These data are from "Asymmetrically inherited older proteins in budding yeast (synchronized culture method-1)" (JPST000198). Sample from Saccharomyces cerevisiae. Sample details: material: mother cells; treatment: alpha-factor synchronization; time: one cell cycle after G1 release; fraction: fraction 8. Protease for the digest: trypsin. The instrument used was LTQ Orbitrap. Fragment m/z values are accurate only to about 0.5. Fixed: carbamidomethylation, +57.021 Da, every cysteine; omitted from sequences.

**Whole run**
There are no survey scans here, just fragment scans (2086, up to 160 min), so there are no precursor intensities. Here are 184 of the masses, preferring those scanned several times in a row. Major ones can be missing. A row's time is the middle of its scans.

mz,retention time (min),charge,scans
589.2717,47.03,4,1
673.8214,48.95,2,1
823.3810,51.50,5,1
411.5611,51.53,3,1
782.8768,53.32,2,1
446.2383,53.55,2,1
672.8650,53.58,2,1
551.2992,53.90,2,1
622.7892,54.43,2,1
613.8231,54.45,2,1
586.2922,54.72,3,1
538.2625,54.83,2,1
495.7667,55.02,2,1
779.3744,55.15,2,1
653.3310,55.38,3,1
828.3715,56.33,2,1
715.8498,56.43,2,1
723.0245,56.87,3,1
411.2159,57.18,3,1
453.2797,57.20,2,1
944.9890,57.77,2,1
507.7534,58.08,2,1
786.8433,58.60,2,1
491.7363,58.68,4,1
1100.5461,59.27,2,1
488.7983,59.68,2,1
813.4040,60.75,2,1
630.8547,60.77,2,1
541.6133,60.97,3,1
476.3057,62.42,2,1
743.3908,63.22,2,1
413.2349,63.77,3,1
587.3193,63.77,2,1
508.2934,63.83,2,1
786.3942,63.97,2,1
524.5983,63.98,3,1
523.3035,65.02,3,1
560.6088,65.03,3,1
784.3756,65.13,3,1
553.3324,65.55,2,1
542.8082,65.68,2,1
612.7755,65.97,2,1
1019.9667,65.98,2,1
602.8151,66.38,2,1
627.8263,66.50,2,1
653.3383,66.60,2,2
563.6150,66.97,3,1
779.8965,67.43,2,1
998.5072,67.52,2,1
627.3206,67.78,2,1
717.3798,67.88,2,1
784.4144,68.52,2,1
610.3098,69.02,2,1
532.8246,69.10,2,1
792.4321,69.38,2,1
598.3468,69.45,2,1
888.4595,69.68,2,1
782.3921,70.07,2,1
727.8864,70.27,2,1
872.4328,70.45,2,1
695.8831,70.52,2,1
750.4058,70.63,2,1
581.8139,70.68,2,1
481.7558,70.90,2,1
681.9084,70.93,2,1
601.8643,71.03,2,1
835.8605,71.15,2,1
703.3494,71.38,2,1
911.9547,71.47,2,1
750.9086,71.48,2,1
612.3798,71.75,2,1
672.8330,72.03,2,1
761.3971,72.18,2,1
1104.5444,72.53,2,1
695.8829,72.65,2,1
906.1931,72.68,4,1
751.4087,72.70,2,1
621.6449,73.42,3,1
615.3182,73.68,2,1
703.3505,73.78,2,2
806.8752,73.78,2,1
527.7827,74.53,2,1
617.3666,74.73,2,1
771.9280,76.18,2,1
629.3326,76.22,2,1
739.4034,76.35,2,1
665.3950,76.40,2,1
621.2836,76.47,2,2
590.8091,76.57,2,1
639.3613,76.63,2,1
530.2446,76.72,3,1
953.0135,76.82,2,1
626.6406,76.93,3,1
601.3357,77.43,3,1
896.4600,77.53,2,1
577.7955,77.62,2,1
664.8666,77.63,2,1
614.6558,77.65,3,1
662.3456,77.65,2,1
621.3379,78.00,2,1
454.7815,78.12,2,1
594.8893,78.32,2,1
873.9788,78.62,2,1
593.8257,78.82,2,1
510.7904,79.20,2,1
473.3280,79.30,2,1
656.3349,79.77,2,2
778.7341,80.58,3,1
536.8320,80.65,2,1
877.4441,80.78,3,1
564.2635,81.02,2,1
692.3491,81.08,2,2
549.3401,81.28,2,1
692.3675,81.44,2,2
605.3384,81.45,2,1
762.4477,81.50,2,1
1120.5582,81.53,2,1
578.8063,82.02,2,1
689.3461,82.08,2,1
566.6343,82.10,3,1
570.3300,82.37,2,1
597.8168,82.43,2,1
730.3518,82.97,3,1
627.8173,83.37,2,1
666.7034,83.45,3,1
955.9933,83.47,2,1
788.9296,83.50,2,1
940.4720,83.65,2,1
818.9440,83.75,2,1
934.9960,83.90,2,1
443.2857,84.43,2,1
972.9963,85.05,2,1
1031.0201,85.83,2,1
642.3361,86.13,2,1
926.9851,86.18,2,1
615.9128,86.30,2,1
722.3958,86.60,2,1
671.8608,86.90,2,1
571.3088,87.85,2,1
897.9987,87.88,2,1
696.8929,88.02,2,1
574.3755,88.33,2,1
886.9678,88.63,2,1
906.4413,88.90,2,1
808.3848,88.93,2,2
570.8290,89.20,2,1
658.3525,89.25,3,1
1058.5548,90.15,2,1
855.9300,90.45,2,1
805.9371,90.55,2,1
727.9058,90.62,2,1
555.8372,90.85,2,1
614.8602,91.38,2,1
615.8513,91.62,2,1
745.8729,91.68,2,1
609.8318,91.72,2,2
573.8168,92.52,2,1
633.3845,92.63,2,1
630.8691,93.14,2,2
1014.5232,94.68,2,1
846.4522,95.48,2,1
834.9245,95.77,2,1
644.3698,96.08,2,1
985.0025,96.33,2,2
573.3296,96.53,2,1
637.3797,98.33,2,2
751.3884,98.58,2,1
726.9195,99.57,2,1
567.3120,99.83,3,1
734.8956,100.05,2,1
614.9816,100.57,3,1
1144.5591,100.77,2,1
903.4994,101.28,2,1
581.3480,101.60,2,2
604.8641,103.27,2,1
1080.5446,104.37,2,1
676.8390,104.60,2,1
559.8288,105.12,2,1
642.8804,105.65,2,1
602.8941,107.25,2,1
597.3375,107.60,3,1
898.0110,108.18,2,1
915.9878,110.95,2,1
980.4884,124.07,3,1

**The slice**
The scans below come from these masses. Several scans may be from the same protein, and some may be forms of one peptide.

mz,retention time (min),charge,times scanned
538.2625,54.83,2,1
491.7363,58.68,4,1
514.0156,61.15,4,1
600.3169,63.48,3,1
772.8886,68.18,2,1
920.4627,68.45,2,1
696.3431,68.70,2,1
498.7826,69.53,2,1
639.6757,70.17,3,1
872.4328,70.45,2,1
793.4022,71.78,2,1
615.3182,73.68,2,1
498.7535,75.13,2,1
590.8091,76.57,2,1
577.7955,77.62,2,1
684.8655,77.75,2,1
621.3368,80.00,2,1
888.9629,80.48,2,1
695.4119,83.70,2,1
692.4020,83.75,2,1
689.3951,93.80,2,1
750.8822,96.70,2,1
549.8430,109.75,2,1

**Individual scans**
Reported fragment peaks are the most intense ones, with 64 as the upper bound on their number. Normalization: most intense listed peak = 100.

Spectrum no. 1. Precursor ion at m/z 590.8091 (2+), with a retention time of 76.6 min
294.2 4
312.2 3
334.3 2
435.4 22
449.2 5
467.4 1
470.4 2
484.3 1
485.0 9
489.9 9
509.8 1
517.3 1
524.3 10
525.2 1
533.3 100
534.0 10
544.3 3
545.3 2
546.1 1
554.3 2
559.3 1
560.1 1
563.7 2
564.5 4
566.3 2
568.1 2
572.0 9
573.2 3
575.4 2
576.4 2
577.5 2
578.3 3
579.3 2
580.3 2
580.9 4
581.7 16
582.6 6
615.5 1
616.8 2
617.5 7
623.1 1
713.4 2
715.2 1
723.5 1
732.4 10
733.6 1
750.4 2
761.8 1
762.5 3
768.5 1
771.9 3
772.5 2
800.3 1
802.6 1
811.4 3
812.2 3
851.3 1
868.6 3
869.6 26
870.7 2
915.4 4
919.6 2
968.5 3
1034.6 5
Proposed sequence: DPVHDFGFLK[Label:13C(6)]
Confidence in the match: 99%
From: Pro-apoptotic serine protease NMA111 (NMA111, P53920)
Fragment assignments: 294.2 b3-H2O; 312.2 b3; 435.4 y7^2; 449.2 b4; 485.0 y8^2; 524.3 y9-H2O^2; 533.3 y9^2; 564.5 b5; 581.7 parent-H2O^2; 617.5 y5; 732.4 y6; 869.6 y7; 870.7 y7 M+1; 915.4 b8; 968.5 y8

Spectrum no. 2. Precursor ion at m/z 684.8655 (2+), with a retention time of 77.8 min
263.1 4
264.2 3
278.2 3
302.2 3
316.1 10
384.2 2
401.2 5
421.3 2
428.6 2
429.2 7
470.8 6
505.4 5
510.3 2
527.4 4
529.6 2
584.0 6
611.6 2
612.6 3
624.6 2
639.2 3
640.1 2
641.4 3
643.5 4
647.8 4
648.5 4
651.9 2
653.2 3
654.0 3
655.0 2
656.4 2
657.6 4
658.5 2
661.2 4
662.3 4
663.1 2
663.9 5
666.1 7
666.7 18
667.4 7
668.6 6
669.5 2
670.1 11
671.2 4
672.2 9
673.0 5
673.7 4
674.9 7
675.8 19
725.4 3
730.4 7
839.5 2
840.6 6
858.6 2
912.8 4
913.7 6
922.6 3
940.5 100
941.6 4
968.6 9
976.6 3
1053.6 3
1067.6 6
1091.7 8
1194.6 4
Proposed sequence: SDLLPISLHDMK
Confidence in the match: 99%
From: RNA polymerase II assembly factor RTP1 (RTP1, Q12751)
Fragment assignments: 278.2 y2; 316.1 b3; 401.2 a4; 429.2 b4; 643.5 y5; 675.8 parent-H2O^2; 730.4 y6; 839.5 b8; 922.6 y8-H2O; 940.5 y8; 941.6 y8 M+1; 976.6 b9; 1053.6 y9; 1091.7 b10

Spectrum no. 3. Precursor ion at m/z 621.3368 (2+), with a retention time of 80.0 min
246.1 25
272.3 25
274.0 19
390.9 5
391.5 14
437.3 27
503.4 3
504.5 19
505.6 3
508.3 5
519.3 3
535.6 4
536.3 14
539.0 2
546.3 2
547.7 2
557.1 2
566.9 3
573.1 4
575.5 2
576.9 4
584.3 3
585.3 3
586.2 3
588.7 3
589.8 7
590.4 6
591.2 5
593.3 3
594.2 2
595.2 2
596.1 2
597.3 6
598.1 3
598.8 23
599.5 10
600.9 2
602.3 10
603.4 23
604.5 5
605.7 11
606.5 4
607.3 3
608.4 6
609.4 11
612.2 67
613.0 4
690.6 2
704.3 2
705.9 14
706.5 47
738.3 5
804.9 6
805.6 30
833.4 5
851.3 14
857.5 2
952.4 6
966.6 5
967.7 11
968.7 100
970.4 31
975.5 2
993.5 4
Proposed sequence: CIYVSDILPR[Label:13C(6)]
Confidence in the match: 99%
From: Alpha-1,2-mannosyltransferase MNN2 (MNN2, P38069)
Fragment assignments: 246.1 a2; 391.5 y3; 437.3 b3; 504.5 y4; 505.6 y4 M+1; 508.3 a4; 536.3 b4; 612.2 parent-H2O^2; 706.5 y6; 805.6 y7; 833.4 b7-H2O; 968.7 y8

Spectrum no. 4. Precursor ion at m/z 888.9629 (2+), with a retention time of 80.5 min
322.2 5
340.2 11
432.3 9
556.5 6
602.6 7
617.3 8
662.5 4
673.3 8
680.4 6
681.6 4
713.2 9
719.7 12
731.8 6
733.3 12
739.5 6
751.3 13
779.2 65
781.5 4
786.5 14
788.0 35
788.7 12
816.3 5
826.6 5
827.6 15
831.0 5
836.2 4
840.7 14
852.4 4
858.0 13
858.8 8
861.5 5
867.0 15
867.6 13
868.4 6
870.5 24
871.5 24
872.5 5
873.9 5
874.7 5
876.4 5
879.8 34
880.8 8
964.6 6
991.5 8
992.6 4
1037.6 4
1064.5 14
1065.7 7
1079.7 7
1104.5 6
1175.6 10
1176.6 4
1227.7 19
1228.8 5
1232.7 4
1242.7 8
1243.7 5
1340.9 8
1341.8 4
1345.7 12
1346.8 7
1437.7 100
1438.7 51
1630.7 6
Proposed sequence: TTHPLYYDIAGIAVDK
Confidence in the match: 99%
From: Alpha-1,2-mannosyltransferase MNN2 (MNN2, P38069)
Fragment assignments: 322.2 b3-H2O; 340.2 b3; 432.3 y4; 673.3 y7; 713.2 b6; 719.7 y13^2; 779.2 y14-H2O^2; 786.5 y8; 788.0 y14^2; 876.4 b7; 879.8 parent-H2O^2; 991.5 b8; 992.6 b8 M+1; 1064.5 y10; 1065.7 y10 M+1; 1104.5 b9; 1175.6 b10; 1176.6 b10 M+1; 1227.7 y11; 1228.8 y11 M+1; 1232.7 b11; 1345.7 b12; 1346.8 b12 M+1; 1437.7 y13; 1438.7 y13 M+1; 1630.7 b15

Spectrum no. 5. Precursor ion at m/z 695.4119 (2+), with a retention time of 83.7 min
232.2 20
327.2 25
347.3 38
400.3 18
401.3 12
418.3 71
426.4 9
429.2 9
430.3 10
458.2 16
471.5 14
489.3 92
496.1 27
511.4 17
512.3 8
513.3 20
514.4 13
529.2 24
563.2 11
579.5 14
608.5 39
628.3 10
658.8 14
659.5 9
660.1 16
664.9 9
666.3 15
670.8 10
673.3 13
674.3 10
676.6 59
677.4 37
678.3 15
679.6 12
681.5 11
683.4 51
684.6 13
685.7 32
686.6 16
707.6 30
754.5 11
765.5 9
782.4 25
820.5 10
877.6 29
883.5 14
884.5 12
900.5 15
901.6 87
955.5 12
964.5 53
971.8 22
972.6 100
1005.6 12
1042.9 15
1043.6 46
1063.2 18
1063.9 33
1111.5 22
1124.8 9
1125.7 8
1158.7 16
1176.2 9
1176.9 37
Proposed sequence: NVIVSGIVLAADGR[Label:13C(6)]
Confidence in the match: 99%
From: Isoleucine--tRNA ligase, cytoplasmic (ILS1, P09436)
Fragment assignments: 327.2 b3; 426.4 b4; 513.3 b5; 608.5 y6; 683.4 b7; 684.6 b7 M+1; 707.6 y7; 765.5 b8-NH3; 782.4 b8; 820.5 y8; 877.6 y9; 964.5 y10; 1063.9 y11; 1158.7 y12-H2O; 1176.9 y12

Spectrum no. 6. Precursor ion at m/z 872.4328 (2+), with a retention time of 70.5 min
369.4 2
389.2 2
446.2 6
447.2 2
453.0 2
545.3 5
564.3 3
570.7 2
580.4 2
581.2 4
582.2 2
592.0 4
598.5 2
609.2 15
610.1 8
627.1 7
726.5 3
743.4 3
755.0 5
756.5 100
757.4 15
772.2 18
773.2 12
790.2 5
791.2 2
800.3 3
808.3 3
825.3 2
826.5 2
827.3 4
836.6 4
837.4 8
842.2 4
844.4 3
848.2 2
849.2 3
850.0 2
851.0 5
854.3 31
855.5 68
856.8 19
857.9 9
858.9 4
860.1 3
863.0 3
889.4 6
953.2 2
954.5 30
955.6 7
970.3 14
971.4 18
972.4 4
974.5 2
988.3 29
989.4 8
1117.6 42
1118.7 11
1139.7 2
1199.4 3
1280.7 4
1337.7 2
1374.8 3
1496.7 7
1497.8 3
Proposed sequence: EYNGYYVVPNPTVTK
Confidence in the match: 99%
From: Phosphoribomutase (PRM15, Q03262)
Fragment assignments: 389.2 b3-H2O; 446.2 b4-H2O; 545.3 y5; 609.2 b5-H2O; 627.1 b5; 726.5 y13^2; 756.5 y7; 757.4 y7 M+1; 772.2 b6-H2O; 790.2 b6; 791.2 b6 M+1; 837.4 y8-H2O; 855.5 y8; 889.4 b7; 954.5 y9; 955.6 y9 M+1; 970.3 b8-H2O; 971.4 b8-NH3; 972.4 b8-NH3 M+1; 988.3 b8; 989.4 b8 M+1; 1117.6 y10; 1118.7 y10 M+1; 1199.4 b10; 1280.7 y11; 1337.7 y12; 1496.7 b13; 1497.8 b13 M+1

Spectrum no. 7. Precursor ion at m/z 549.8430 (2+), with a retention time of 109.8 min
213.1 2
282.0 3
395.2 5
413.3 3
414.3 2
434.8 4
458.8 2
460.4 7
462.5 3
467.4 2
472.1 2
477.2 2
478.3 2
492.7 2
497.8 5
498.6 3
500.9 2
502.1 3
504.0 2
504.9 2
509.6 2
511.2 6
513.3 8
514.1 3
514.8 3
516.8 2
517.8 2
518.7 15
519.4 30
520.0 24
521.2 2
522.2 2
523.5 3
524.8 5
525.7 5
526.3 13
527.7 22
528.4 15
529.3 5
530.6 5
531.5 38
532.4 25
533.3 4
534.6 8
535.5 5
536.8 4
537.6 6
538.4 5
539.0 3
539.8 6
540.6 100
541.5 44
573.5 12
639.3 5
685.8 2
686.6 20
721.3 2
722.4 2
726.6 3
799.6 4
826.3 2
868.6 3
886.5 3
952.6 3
Proposed sequence: DPSLLLSLLK
Confidence in the match: 99%
From: tRNA (32-2'-O)-methyltransferase regulator TRM732 (TRM732, Q03496)
Fragment assignments: 395.2 b4-H2O; 413.3 b4; 460.4 y4; 526.3 b5; 540.6 parent-H2O^2; 573.5 y5; 639.3 b6; 686.6 y6; 726.6 b7; 799.6 y7; 868.6 y8-H2O; 886.5 y8; 952.6 b9

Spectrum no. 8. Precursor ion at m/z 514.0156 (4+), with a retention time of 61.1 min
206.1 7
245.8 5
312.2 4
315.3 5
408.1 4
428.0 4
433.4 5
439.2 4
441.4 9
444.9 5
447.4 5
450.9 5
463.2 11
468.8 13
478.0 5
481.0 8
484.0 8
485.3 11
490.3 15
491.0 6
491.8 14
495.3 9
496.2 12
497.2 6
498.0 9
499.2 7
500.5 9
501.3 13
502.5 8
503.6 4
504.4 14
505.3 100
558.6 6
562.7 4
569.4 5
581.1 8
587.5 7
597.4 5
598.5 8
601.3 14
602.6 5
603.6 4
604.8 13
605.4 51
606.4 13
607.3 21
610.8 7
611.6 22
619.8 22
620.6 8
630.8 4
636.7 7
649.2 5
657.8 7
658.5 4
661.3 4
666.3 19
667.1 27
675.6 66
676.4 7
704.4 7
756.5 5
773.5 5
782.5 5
Proposed sequence: DLDK[Label:13C(6)]YDHTINQVDSLHK[Label:13C(6)]
Confidence in the match: 99%
From: Protein SSO1 (SSO1, P32867)
Fragment assignments: 490.3 y4; 498.0 b8^2; 605.4 y5; 606.4 y5 M+1; 611.6 b10^2; 666.3 b11-H2O^2; 675.6 b11^2; 704.4 y6; 756.5 b6

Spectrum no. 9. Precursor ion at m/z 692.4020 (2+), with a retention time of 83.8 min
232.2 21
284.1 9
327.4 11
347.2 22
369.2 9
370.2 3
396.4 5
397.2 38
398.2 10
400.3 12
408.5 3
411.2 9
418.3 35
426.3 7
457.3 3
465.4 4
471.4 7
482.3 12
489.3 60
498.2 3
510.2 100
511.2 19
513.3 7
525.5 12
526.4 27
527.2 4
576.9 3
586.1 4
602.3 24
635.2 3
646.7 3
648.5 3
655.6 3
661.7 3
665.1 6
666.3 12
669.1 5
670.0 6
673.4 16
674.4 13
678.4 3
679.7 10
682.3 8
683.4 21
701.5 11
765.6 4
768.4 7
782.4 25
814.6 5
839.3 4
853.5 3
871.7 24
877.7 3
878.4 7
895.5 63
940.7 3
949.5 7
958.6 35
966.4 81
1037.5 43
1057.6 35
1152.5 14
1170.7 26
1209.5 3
Against scan 5, the neutral mass is about 6.02 Da lighter. Shared peaks include that scan's b3, b4, b5 and b8. Moved by the same mass: that scan's y6 to 602.3, y7 to 701.5, y8 to 814.6, y9 to 871.7, y10 to 958.6.
Proposed sequence: NVIVSGIVLAADGR
Confidence in the match: 99%
From: Isoleucine--tRNA ligase, cytoplasmic (ILS1, P09436)
Fragment assignments: 232.2 y2; 327.4 b3; 347.2 y3; 400.3 y4-H2O; 418.3 y4; 426.3 b4; 489.3 y5; 513.3 b5; 586.1 y12^2; 602.3 y6; 666.3 b7-NH3; 701.5 y7; 782.4 b8; 814.6 y8; 853.5 y9-H2O; 871.7 y9; 877.7 b9-H2O; 895.5 b9; 949.5 b10-NH3; 958.6 y10; 966.4 b10; 1037.5 b11; 1057.6 y11; 1152.5 b12; 1170.7 y12; 1209.5 b13

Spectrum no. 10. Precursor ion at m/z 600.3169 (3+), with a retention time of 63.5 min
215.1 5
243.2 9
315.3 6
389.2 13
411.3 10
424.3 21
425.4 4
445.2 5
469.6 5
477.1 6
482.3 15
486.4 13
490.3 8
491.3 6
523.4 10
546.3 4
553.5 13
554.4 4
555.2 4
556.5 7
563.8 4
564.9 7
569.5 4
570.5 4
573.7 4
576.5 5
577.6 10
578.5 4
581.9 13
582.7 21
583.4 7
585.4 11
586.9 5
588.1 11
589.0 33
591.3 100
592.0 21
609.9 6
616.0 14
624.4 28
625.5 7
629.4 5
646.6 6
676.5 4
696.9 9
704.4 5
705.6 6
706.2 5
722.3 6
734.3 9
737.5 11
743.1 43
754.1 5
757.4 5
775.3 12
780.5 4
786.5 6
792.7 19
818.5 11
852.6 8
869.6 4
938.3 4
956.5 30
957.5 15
Proposed sequence: NTVPVAATGAVNDVTNQK
Confidence in the match: 99%
From: Myosin-3 (MYO3, P36006)
Fragment assignments: 315.3 b3; 389.2 y3; 482.3 b11-H2O^2; 490.3 y4; 523.4 y10^2; 589.0 y5; 696.9 b15-H2O^2; 704.4 y6; 737.5 b8-NH3; 743.1 y15^2; 792.7 y16^2; 818.5 y7

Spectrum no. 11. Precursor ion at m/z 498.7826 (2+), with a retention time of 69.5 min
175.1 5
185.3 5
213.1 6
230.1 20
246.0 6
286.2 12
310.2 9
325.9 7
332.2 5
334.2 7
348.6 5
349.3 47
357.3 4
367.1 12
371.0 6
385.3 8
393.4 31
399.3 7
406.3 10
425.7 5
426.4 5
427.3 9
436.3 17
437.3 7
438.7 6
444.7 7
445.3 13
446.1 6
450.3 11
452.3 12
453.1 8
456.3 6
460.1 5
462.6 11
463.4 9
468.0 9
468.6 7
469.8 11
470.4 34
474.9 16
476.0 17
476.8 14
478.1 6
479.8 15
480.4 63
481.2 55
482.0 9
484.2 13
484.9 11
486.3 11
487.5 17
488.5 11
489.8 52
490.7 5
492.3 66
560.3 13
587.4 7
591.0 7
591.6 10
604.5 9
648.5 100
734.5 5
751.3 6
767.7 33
Proposed sequence: no peptide assigned

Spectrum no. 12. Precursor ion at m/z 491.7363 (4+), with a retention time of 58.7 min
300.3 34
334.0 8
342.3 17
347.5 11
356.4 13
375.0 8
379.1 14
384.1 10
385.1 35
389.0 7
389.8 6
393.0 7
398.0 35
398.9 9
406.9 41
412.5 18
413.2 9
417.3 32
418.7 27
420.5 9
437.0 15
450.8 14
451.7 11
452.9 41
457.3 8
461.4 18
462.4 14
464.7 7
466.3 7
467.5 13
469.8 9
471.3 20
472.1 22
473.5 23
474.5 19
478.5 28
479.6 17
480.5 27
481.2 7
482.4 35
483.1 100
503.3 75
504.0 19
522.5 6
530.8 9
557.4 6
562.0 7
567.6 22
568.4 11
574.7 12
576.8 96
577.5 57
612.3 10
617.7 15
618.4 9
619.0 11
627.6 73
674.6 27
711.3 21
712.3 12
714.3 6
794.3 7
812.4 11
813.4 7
Proposed sequence: NSHTGDVTFTALDTGEHR[Label:13C(6)]
Confidence in the match: 99%
From: Protein ERP5 (ERP5, P38819)
Fragment assignments: 300.3 y2-H2O; 356.4 b7^2; 385.1 y10^3; 406.9 b8^2; 417.3 y7^2; 452.9 y8^2; 480.5 b9^2; 503.3 y9^2; 530.8 b10^2; 557.4 b11-H2O^2; 576.8 y10^2; 612.3 b6; 627.6 y11^2; 711.3 b7; 712.3 b7 M+1; 794.3 b8-H2O; 812.4 b8

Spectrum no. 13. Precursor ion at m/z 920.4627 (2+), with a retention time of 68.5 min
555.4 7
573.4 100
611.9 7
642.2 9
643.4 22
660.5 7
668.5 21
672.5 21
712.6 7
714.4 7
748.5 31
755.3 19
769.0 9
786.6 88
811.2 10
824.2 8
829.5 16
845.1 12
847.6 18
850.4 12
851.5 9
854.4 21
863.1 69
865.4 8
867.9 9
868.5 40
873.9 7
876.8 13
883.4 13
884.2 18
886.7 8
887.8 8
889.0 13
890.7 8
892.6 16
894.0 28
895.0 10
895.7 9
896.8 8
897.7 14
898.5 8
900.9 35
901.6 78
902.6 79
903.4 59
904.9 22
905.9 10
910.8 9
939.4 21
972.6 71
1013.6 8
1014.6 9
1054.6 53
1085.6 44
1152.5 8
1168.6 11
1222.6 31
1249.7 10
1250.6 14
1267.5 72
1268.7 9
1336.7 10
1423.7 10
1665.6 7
Proposed sequence: DSTLSNHLADNVPSTLR
Confidence in the match: 99%
From: Adenylate cyclase (CYR1, P08678)
Fragment assignments: 555.4 y5-H2O; 573.4 y5; 611.9 y11^2; 672.5 y6; 712.6 y13^2; 755.3 b7; 769.0 y14^2; 786.6 y7; 850.4 b8-H2O; 863.1 y16^2; 868.5 b8; 883.4 y8-H2O; 901.6 y8; 939.4 b9; 972.6 y9; 1054.6 b10; 1085.6 y10; 1168.6 b11; 1222.6 y11; 1249.7 b12-H2O; 1250.6 b12-NH3; 1267.5 b12; 1268.7 b12 M+1; 1336.7 y12; 1423.7 y13

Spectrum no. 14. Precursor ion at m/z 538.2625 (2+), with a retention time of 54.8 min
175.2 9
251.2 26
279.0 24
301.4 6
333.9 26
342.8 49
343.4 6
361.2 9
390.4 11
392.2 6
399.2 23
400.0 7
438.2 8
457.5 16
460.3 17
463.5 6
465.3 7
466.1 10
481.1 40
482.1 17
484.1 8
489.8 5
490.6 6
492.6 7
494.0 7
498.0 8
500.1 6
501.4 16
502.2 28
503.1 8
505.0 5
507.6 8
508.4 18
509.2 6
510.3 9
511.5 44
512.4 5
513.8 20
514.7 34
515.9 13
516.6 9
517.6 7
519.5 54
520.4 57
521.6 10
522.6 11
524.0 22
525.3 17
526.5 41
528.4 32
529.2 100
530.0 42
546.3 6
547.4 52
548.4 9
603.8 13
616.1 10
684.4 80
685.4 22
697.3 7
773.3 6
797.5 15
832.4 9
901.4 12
Proposed sequence: DYIHSVADR
Confidence in the match: 99%
From: Ceramide-binding protein SVF1 (SVF1, Q05515)
Fragment assignments: 175.2 y1; 251.2 a2; 279.0 b2; 342.8 y6^2; 361.2 y3; 392.2 b3; 399.2 y7^2; 460.3 y4; 481.1 y8^2; 547.4 y5; 548.4 y5 M+1; 616.1 b5; 684.4 y6; 685.4 y6 M+1; 697.3 b6-H2O; 797.5 y7; 901.4 b8

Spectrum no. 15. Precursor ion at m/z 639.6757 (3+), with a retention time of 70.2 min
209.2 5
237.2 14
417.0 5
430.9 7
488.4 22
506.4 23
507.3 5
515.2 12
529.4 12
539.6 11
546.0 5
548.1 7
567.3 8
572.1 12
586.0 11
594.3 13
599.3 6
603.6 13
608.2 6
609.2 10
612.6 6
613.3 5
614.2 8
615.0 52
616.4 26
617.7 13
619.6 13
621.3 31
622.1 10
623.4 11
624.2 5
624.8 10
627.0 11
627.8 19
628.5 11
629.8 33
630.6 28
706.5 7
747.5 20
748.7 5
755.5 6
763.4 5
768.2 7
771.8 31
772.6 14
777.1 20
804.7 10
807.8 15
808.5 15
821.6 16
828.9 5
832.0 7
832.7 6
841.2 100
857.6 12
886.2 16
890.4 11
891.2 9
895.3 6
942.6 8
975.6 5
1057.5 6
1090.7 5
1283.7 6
Proposed sequence: HVKDEAFDDLLKPVYK
Confidence in the match: 99%
From: DNA-directed RNA polymerase III subunit RPC2 (RET1, P22276)
Fragment assignments: 209.2 a2; 237.2 b2; 488.4 y8^2 or y4-H2O; 506.4 y4; 507.3 y4 M+1; 529.4 b9^2; 546.0 y9^2; 586.0 b10^2; 594.3 y15^3; 609.2 b5; 616.4 y5-H2O; 619.6 y10^2; 706.5 b12^2; 747.5 y6; 748.7 y6 M+1; 777.1 y13^2; 804.7 b14^2; 832.0 y14-H2O^2; 841.2 y14^2; 886.2 b15^2; 890.4 y15^2; 942.6 b8; 975.6 y8; 1057.5 b9; 1090.7 y9; 1283.7 b11

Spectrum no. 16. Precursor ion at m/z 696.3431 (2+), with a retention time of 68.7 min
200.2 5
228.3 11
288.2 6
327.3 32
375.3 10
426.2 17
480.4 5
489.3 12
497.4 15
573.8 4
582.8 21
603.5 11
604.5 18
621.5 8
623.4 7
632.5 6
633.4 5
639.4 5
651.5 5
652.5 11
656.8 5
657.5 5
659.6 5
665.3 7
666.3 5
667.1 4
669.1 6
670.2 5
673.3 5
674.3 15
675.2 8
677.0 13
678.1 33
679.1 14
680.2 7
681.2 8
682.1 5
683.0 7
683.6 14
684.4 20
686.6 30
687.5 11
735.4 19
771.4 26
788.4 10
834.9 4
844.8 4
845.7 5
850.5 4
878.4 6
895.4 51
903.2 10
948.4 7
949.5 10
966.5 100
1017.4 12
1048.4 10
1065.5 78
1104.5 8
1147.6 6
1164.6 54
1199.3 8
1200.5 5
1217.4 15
Proposed sequence: NIVVACMDNSIR
Confidence in the match: 99%
From: Chromatin assembly factor 1 subunit B (CAC2, Q04199)
Fragment assignments: 200.2 a2; 228.3 b2; 288.2 y2; 327.3 b3; 375.3 y3; 426.2 b4; 480.4 b5-NH3; 489.3 y4; 497.4 b5; 582.8 y10^2; 604.5 y5; 657.5 b6; 735.4 y6; 771.4 b7-NH3; 788.4 b7; 878.4 y7-NH3; 895.4 y7; 903.2 b8; 948.4 y8-H2O; 949.5 y8-NH3; 966.5 y8; 1017.4 b9; 1048.4 y9-NH3; 1065.5 y9; 1104.5 b10; 1147.6 y10-NH3; 1164.6 y10

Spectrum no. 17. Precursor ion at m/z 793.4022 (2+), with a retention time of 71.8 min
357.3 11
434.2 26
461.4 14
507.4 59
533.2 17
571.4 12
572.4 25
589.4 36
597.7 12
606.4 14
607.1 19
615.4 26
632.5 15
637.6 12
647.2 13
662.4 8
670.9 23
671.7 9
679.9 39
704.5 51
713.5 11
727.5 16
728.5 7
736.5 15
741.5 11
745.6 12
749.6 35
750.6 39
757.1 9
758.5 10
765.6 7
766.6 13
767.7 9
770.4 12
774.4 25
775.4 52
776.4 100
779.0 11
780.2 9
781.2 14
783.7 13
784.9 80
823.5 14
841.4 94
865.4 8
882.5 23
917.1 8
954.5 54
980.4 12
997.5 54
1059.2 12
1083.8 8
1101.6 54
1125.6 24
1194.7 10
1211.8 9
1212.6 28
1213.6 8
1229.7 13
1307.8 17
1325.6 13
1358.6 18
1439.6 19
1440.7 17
Proposed sequence: NLEQFIHDQSLNK
Confidence in the match: 99%
From: Exocyst complex component SEC8 (SEC8, P32855)
Fragment assignments: 357.3 b3 or y3-NH3; 461.4 y4; 571.4 y5-H2O; 572.4 y5-NH3; 589.4 y5; 615.4 y10^2 or b5-NH3; 632.5 b5; 679.9 y11^2; 704.5 y6; 736.5 y12^2; 784.9 parent-H2O^2; 841.4 y7; 865.4 b7-NH3; 882.5 b7; 954.5 y8; 997.5 b8; 1101.6 y9; 1125.6 b9; 1212.6 b10; 1213.6 b10 M+1; 1229.7 y10; 1325.6 b11; 1358.6 y11; 1439.6 b12; 1440.7 b12 M+1

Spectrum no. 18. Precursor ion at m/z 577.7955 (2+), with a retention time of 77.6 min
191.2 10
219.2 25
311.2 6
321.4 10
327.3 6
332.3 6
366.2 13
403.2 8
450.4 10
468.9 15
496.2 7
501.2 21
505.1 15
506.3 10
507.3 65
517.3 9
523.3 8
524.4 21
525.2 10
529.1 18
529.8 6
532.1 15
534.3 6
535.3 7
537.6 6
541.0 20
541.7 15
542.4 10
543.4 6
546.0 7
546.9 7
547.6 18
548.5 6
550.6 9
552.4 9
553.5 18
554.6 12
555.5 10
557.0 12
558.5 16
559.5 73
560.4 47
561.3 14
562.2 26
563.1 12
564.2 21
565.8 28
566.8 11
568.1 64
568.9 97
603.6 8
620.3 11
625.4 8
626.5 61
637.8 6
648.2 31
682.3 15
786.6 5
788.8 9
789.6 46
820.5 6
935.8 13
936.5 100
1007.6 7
Proposed sequence: FAFYLGDTSK[Label:13C(6)]
Confidence in the match: 55%
Alternative assignments: anything else (prob. 45%)
From: Saccharopepsin (PEP4, P07267), if the peptide is right
Fragment assignments: 191.2 a2; 219.2 b2; 366.2 b3; 468.9 y8^2; 501.2 a4; 529.1 b4; 568.9 parent-H2O^2; 625.4 b5-NH3; 626.5 y6; 789.6 y7; 936.5 y8; 1007.6 y9

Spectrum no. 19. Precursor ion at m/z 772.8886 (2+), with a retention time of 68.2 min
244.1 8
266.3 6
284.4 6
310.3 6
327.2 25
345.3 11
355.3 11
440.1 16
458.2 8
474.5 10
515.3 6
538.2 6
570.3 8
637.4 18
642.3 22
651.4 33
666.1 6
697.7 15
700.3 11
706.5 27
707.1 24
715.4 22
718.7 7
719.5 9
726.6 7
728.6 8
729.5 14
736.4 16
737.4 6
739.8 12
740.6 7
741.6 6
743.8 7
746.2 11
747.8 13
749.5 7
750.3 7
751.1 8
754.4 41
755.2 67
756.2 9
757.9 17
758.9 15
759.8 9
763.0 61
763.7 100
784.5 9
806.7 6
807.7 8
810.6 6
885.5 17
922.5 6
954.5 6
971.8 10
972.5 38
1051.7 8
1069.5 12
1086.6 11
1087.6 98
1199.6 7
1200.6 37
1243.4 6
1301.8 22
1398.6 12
Proposed sequence: DQTIDSTFYLAHK[Label:13C(6)]
Confidence in the match: 99%
From: Protein NSG2 (NSG2, P53898)
Fragment assignments: 244.1 b2; 327.2 b3-H2O; 345.3 b3; 458.2 b4; 474.5 y4; 637.4 y5; 642.3 b6-H2O; 651.4 y11^2; 706.5 y12-H2O^2; 715.4 y12^2; 763.7 parent-H2O^2; 784.5 y6; 885.5 y7; 954.5 y8-H2O; 972.5 y8; 1069.5 y9-H2O; 1087.6 y9; 1200.6 y10; 1301.8 y11

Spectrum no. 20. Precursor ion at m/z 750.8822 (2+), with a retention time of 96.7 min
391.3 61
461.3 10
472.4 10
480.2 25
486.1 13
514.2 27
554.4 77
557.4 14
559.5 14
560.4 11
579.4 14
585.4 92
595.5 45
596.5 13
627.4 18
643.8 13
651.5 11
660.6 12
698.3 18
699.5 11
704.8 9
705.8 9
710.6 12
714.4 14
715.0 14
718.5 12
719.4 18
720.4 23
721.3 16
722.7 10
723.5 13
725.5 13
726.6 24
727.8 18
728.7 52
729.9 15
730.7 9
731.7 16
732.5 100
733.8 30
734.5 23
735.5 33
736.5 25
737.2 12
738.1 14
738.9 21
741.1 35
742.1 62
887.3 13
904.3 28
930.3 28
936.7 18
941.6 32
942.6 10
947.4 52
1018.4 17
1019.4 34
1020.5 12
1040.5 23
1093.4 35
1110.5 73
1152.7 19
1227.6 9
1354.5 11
Proposed sequence: VDFVVCNLYPFK
Confidence in the match: 99%
From: Bifunctional purine biosynthesis protein ADE16 (ADE16, P54113)
Fragment assignments: 391.3 y3; 461.3 b4; 554.4 y4; 720.4 b6; 742.1 parent-H2O^2; 941.6 y7; 942.6 y7 M+1; 947.4 b8; 1040.5 y8; 1110.5 b9; 1354.5 b11

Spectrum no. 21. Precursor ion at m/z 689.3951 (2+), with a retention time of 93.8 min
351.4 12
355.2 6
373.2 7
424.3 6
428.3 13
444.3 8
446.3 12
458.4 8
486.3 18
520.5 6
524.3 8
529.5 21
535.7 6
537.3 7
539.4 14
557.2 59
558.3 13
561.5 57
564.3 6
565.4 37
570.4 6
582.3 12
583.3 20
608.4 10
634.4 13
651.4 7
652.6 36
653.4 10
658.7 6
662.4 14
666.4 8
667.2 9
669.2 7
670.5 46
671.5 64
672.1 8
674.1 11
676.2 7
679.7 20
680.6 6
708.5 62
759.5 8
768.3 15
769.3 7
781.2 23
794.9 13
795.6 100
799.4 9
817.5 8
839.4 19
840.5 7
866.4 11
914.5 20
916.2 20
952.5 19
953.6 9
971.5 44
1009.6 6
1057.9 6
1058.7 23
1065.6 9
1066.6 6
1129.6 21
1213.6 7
Proposed sequence: no confident match

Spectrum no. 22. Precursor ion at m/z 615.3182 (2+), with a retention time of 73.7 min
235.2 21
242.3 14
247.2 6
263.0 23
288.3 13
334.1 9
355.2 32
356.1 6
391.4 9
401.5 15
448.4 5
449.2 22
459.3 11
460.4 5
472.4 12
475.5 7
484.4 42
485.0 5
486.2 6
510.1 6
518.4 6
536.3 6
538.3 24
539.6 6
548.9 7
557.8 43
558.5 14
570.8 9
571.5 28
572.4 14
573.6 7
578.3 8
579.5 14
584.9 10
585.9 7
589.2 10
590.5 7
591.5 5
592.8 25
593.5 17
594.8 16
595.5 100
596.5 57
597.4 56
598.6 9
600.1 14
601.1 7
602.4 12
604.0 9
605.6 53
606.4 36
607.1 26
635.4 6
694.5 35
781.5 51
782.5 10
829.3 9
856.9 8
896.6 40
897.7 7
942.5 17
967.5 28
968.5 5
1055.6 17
Proposed sequence: DFADSVGHIIR
Confidence in the match: 99%
From: Protein MSN5 (MSN5, P52918)
Fragment assignments: 235.2 a2; 263.0 b2; 288.3 y2; 334.1 b3; 391.4 y7^2; 401.5 y3; 449.2 b4; 484.4 y9^2; 518.4 b5-H2O; 536.3 b5; 538.3 y4; 557.8 y10^2; 578.3 y5-NH3; 595.5 y5; 606.4 parent-H2O^2; 635.4 b6; 694.5 y6; 781.5 y7; 782.5 y7 M+1; 829.3 b8; 896.6 y8; 897.7 y8 M+1; 942.5 b9; 967.5 y9; 968.5 y9 M+1; 1055.6 b10

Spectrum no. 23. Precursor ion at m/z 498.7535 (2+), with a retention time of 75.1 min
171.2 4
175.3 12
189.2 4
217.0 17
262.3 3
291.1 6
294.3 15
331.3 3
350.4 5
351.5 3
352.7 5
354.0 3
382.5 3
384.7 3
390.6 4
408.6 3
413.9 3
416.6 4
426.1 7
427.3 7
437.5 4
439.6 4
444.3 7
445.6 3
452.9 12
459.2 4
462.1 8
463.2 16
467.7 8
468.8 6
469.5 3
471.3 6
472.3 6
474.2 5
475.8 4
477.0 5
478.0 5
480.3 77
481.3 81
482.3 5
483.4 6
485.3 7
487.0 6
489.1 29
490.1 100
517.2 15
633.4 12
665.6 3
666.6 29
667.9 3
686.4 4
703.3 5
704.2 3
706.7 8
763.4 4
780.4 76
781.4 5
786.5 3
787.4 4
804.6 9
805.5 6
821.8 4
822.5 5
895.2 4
Proposed sequence: TDNWWLR[Label:13C(6)]
Confidence in the match: 99%
From: Bifunctional purine biosynthesis protein ADE16 (ADE16, P54113)
Fragment assignments: 189.2 a2; 217.0 b2; 294.3 y2; 462.1 y3-H2O; 463.2 y3-NH3; 480.3 y3; 490.1 parent-H2O^2; 517.2 b4; 666.6 y4; 686.4 b5-NH3; 703.3 b5; 704.2 b5 M+1; 763.4 y5-NH3; 780.4 y5; 781.4 y5 M+1

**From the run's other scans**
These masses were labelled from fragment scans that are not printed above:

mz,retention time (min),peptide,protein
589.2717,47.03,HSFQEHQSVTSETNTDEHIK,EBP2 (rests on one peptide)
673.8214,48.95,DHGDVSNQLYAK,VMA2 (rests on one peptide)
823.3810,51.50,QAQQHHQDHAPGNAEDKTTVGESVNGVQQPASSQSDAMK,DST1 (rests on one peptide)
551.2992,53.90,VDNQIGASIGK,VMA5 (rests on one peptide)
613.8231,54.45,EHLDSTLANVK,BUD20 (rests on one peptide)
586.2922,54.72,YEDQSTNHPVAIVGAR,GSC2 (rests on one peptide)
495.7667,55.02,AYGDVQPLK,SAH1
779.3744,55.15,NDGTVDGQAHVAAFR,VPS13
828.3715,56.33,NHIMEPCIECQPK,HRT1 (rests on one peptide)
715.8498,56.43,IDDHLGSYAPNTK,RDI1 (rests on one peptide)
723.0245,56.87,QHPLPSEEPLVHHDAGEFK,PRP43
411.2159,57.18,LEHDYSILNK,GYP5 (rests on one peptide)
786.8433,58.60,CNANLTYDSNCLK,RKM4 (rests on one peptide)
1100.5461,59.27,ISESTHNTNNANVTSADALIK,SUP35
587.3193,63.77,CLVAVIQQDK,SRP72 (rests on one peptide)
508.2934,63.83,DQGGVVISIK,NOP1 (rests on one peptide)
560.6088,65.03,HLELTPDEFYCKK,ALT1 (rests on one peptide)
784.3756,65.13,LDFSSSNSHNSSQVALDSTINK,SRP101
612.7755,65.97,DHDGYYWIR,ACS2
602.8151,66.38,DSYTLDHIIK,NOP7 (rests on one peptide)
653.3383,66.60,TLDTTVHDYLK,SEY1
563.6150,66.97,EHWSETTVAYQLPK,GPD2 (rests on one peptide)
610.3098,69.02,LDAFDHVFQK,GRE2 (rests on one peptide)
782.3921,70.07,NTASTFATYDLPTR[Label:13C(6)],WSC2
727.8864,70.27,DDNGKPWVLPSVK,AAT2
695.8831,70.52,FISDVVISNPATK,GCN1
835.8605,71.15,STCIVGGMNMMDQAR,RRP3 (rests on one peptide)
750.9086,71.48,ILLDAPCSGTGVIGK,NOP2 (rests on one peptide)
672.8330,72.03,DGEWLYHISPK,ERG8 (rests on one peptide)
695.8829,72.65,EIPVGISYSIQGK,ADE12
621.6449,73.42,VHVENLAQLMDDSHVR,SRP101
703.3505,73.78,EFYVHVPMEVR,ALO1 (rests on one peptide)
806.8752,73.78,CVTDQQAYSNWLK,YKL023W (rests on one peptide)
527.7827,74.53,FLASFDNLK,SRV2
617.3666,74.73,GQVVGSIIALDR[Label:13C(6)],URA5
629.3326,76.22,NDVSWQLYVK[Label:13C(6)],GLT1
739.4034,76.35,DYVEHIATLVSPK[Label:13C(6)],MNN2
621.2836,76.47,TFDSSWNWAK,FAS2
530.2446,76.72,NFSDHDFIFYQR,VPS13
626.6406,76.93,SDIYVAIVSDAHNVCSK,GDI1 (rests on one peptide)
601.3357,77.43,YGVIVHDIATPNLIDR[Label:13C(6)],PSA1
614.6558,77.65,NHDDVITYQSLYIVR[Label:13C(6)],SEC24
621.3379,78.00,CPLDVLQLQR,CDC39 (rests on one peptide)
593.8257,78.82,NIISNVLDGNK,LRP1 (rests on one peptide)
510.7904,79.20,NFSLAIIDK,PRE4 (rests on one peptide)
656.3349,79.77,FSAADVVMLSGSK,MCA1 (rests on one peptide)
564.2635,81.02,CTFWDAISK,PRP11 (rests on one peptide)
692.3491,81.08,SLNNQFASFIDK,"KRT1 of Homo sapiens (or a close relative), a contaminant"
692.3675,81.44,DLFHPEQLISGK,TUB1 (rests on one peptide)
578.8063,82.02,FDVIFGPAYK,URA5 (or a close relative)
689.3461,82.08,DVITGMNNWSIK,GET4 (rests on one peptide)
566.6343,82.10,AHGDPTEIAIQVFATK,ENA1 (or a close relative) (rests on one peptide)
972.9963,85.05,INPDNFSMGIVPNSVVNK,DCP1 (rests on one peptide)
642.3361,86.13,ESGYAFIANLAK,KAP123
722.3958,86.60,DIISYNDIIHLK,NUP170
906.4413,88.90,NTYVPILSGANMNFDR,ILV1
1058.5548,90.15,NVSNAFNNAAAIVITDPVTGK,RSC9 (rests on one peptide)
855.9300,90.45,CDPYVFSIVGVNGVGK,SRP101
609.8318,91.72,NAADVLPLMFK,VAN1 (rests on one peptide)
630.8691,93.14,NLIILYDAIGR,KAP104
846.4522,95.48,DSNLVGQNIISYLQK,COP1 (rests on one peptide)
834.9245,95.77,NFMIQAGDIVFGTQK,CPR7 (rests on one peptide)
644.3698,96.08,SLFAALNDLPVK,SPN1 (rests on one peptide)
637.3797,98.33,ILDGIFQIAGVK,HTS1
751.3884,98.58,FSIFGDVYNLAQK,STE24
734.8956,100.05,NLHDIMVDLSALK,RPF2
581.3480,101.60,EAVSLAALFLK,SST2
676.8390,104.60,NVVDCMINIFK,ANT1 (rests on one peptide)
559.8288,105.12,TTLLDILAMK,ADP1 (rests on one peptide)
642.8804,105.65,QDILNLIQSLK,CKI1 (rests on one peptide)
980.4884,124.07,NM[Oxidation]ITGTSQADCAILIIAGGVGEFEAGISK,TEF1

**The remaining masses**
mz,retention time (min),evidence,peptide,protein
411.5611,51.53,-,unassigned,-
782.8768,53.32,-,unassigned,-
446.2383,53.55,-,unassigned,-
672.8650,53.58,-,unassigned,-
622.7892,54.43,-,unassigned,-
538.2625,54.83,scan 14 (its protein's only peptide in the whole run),DYIHSVADR,SVF1 (rests on one peptide)
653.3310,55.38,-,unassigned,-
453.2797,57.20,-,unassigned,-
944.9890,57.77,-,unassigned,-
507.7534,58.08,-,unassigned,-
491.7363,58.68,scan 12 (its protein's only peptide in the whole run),NSHTGDVTFTALDTGEHR[Label:13C(6)],ERP5 (rests on one peptide)
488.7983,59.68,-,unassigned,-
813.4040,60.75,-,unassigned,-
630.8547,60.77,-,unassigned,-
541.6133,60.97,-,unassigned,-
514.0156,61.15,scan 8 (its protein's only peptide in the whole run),DLDK[Label:13C(6)]YDHTINQVDSLHK[Label:13C(6)],SSO1 (rests on one peptide)
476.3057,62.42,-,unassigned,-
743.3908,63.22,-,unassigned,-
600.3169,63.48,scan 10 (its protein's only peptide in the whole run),NTVPVAATGAVNDVTNQK,MYO3 (rests on one peptide)
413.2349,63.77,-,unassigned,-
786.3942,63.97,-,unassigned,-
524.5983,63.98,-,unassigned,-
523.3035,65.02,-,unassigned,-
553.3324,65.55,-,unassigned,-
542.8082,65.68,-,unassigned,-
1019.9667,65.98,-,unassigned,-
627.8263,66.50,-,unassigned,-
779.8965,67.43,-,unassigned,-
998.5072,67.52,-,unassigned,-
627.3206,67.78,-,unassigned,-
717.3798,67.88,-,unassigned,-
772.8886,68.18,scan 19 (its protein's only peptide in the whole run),DQTIDSTFYLAHK[Label:13C(6)],NSG2 (rests on one peptide)
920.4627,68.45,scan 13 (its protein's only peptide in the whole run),DSTLSNHLADNVPSTLR,CYR1 (rests on one peptide)
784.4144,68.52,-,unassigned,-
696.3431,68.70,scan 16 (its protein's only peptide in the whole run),NIVVACMDNSIR,CAC2 (rests on one peptide)
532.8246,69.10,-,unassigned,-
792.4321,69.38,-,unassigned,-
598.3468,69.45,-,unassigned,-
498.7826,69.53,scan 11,unassigned,-
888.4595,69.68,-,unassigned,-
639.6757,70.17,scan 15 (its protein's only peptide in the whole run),HVKDEAFDDLLKPVYK,RET1 (rests on one peptide)
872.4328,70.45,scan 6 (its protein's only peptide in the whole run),EYNGYYVVPNPTVTK,PRM15 (rests on one peptide)
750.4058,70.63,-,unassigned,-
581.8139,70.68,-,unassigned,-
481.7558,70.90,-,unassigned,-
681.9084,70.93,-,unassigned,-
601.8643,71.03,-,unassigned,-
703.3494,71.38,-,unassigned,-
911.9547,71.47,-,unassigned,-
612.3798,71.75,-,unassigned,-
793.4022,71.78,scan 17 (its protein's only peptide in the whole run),NLEQFIHDQSLNK,SEC8 (rests on one peptide)
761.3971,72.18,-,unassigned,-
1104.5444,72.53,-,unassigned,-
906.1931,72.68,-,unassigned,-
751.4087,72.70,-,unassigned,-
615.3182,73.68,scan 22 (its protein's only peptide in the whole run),DFADSVGHIIR,MSN5 (rests on one peptide)
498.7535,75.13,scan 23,TDNWWLR[Label:13C(6)],ADE16
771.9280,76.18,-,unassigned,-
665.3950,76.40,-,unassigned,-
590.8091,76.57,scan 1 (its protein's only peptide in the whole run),DPVHDFGFLK[Label:13C(6)],NMA111 (rests on one peptide)
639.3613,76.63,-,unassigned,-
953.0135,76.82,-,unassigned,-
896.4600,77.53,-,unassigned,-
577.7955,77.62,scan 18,FAFYLGDTSK[Label:13C(6)] (uncertain),"PEP4, if the peptide is right"
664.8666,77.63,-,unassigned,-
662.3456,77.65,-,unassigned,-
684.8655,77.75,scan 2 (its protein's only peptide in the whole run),SDLLPISLHDMK,RTP1 (rests on one peptide)
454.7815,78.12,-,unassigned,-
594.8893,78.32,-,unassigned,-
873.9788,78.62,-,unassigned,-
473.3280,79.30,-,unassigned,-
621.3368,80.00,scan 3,CIYVSDILPR[Label:13C(6)],MNN2
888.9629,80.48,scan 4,TTHPLYYDIAGIAVDK,MNN2
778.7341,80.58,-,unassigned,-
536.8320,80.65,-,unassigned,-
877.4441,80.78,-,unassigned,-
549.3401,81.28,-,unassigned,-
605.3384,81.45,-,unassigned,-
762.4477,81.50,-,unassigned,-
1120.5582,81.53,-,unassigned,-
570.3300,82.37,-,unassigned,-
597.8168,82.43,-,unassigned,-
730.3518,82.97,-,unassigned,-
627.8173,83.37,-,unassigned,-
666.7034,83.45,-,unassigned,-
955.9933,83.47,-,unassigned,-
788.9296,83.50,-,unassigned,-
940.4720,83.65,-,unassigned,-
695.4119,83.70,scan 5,NVIVSGIVLAADGR[Label:13C(6)],ILS1
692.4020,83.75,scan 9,NVIVSGIVLAADGR,ILS1
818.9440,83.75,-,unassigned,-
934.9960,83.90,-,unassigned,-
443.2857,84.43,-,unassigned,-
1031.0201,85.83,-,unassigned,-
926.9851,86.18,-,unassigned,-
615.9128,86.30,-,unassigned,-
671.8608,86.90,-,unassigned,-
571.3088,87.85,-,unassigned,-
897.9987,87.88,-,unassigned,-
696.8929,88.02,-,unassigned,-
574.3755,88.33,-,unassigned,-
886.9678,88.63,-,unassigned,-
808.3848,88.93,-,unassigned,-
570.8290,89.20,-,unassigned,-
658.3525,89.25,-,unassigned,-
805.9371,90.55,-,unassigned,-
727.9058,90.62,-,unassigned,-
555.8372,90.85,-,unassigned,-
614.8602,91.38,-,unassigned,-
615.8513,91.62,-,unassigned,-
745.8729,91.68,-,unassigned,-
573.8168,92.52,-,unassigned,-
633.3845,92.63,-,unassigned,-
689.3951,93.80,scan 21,unassigned,-
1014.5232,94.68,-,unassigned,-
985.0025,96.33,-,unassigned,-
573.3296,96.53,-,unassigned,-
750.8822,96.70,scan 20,VDFVVCNLYPFK,ADE16
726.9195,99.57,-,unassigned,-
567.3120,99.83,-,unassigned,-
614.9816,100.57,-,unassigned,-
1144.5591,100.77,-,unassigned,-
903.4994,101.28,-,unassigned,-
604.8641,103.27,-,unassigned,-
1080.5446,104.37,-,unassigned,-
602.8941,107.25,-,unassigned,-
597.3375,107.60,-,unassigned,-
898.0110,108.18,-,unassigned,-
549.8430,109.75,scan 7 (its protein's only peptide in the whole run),DPSLLLSLLK,TRM732 (rests on one peptide)
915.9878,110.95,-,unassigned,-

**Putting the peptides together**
- Scans 3 and 4: 2 peptides of Alpha-1,2-mannosyltransferase MNN2 (MNN2, P38069). These scans cover residues 227-236 and 299-314 of its 597 residues.
- Scans 20 and 23: 2 peptides of Bifunctional purine biosynthesis protein ADE16 (ADE16, P54113). These scans cover residues 97-108 and 461-467 of its 591 residues.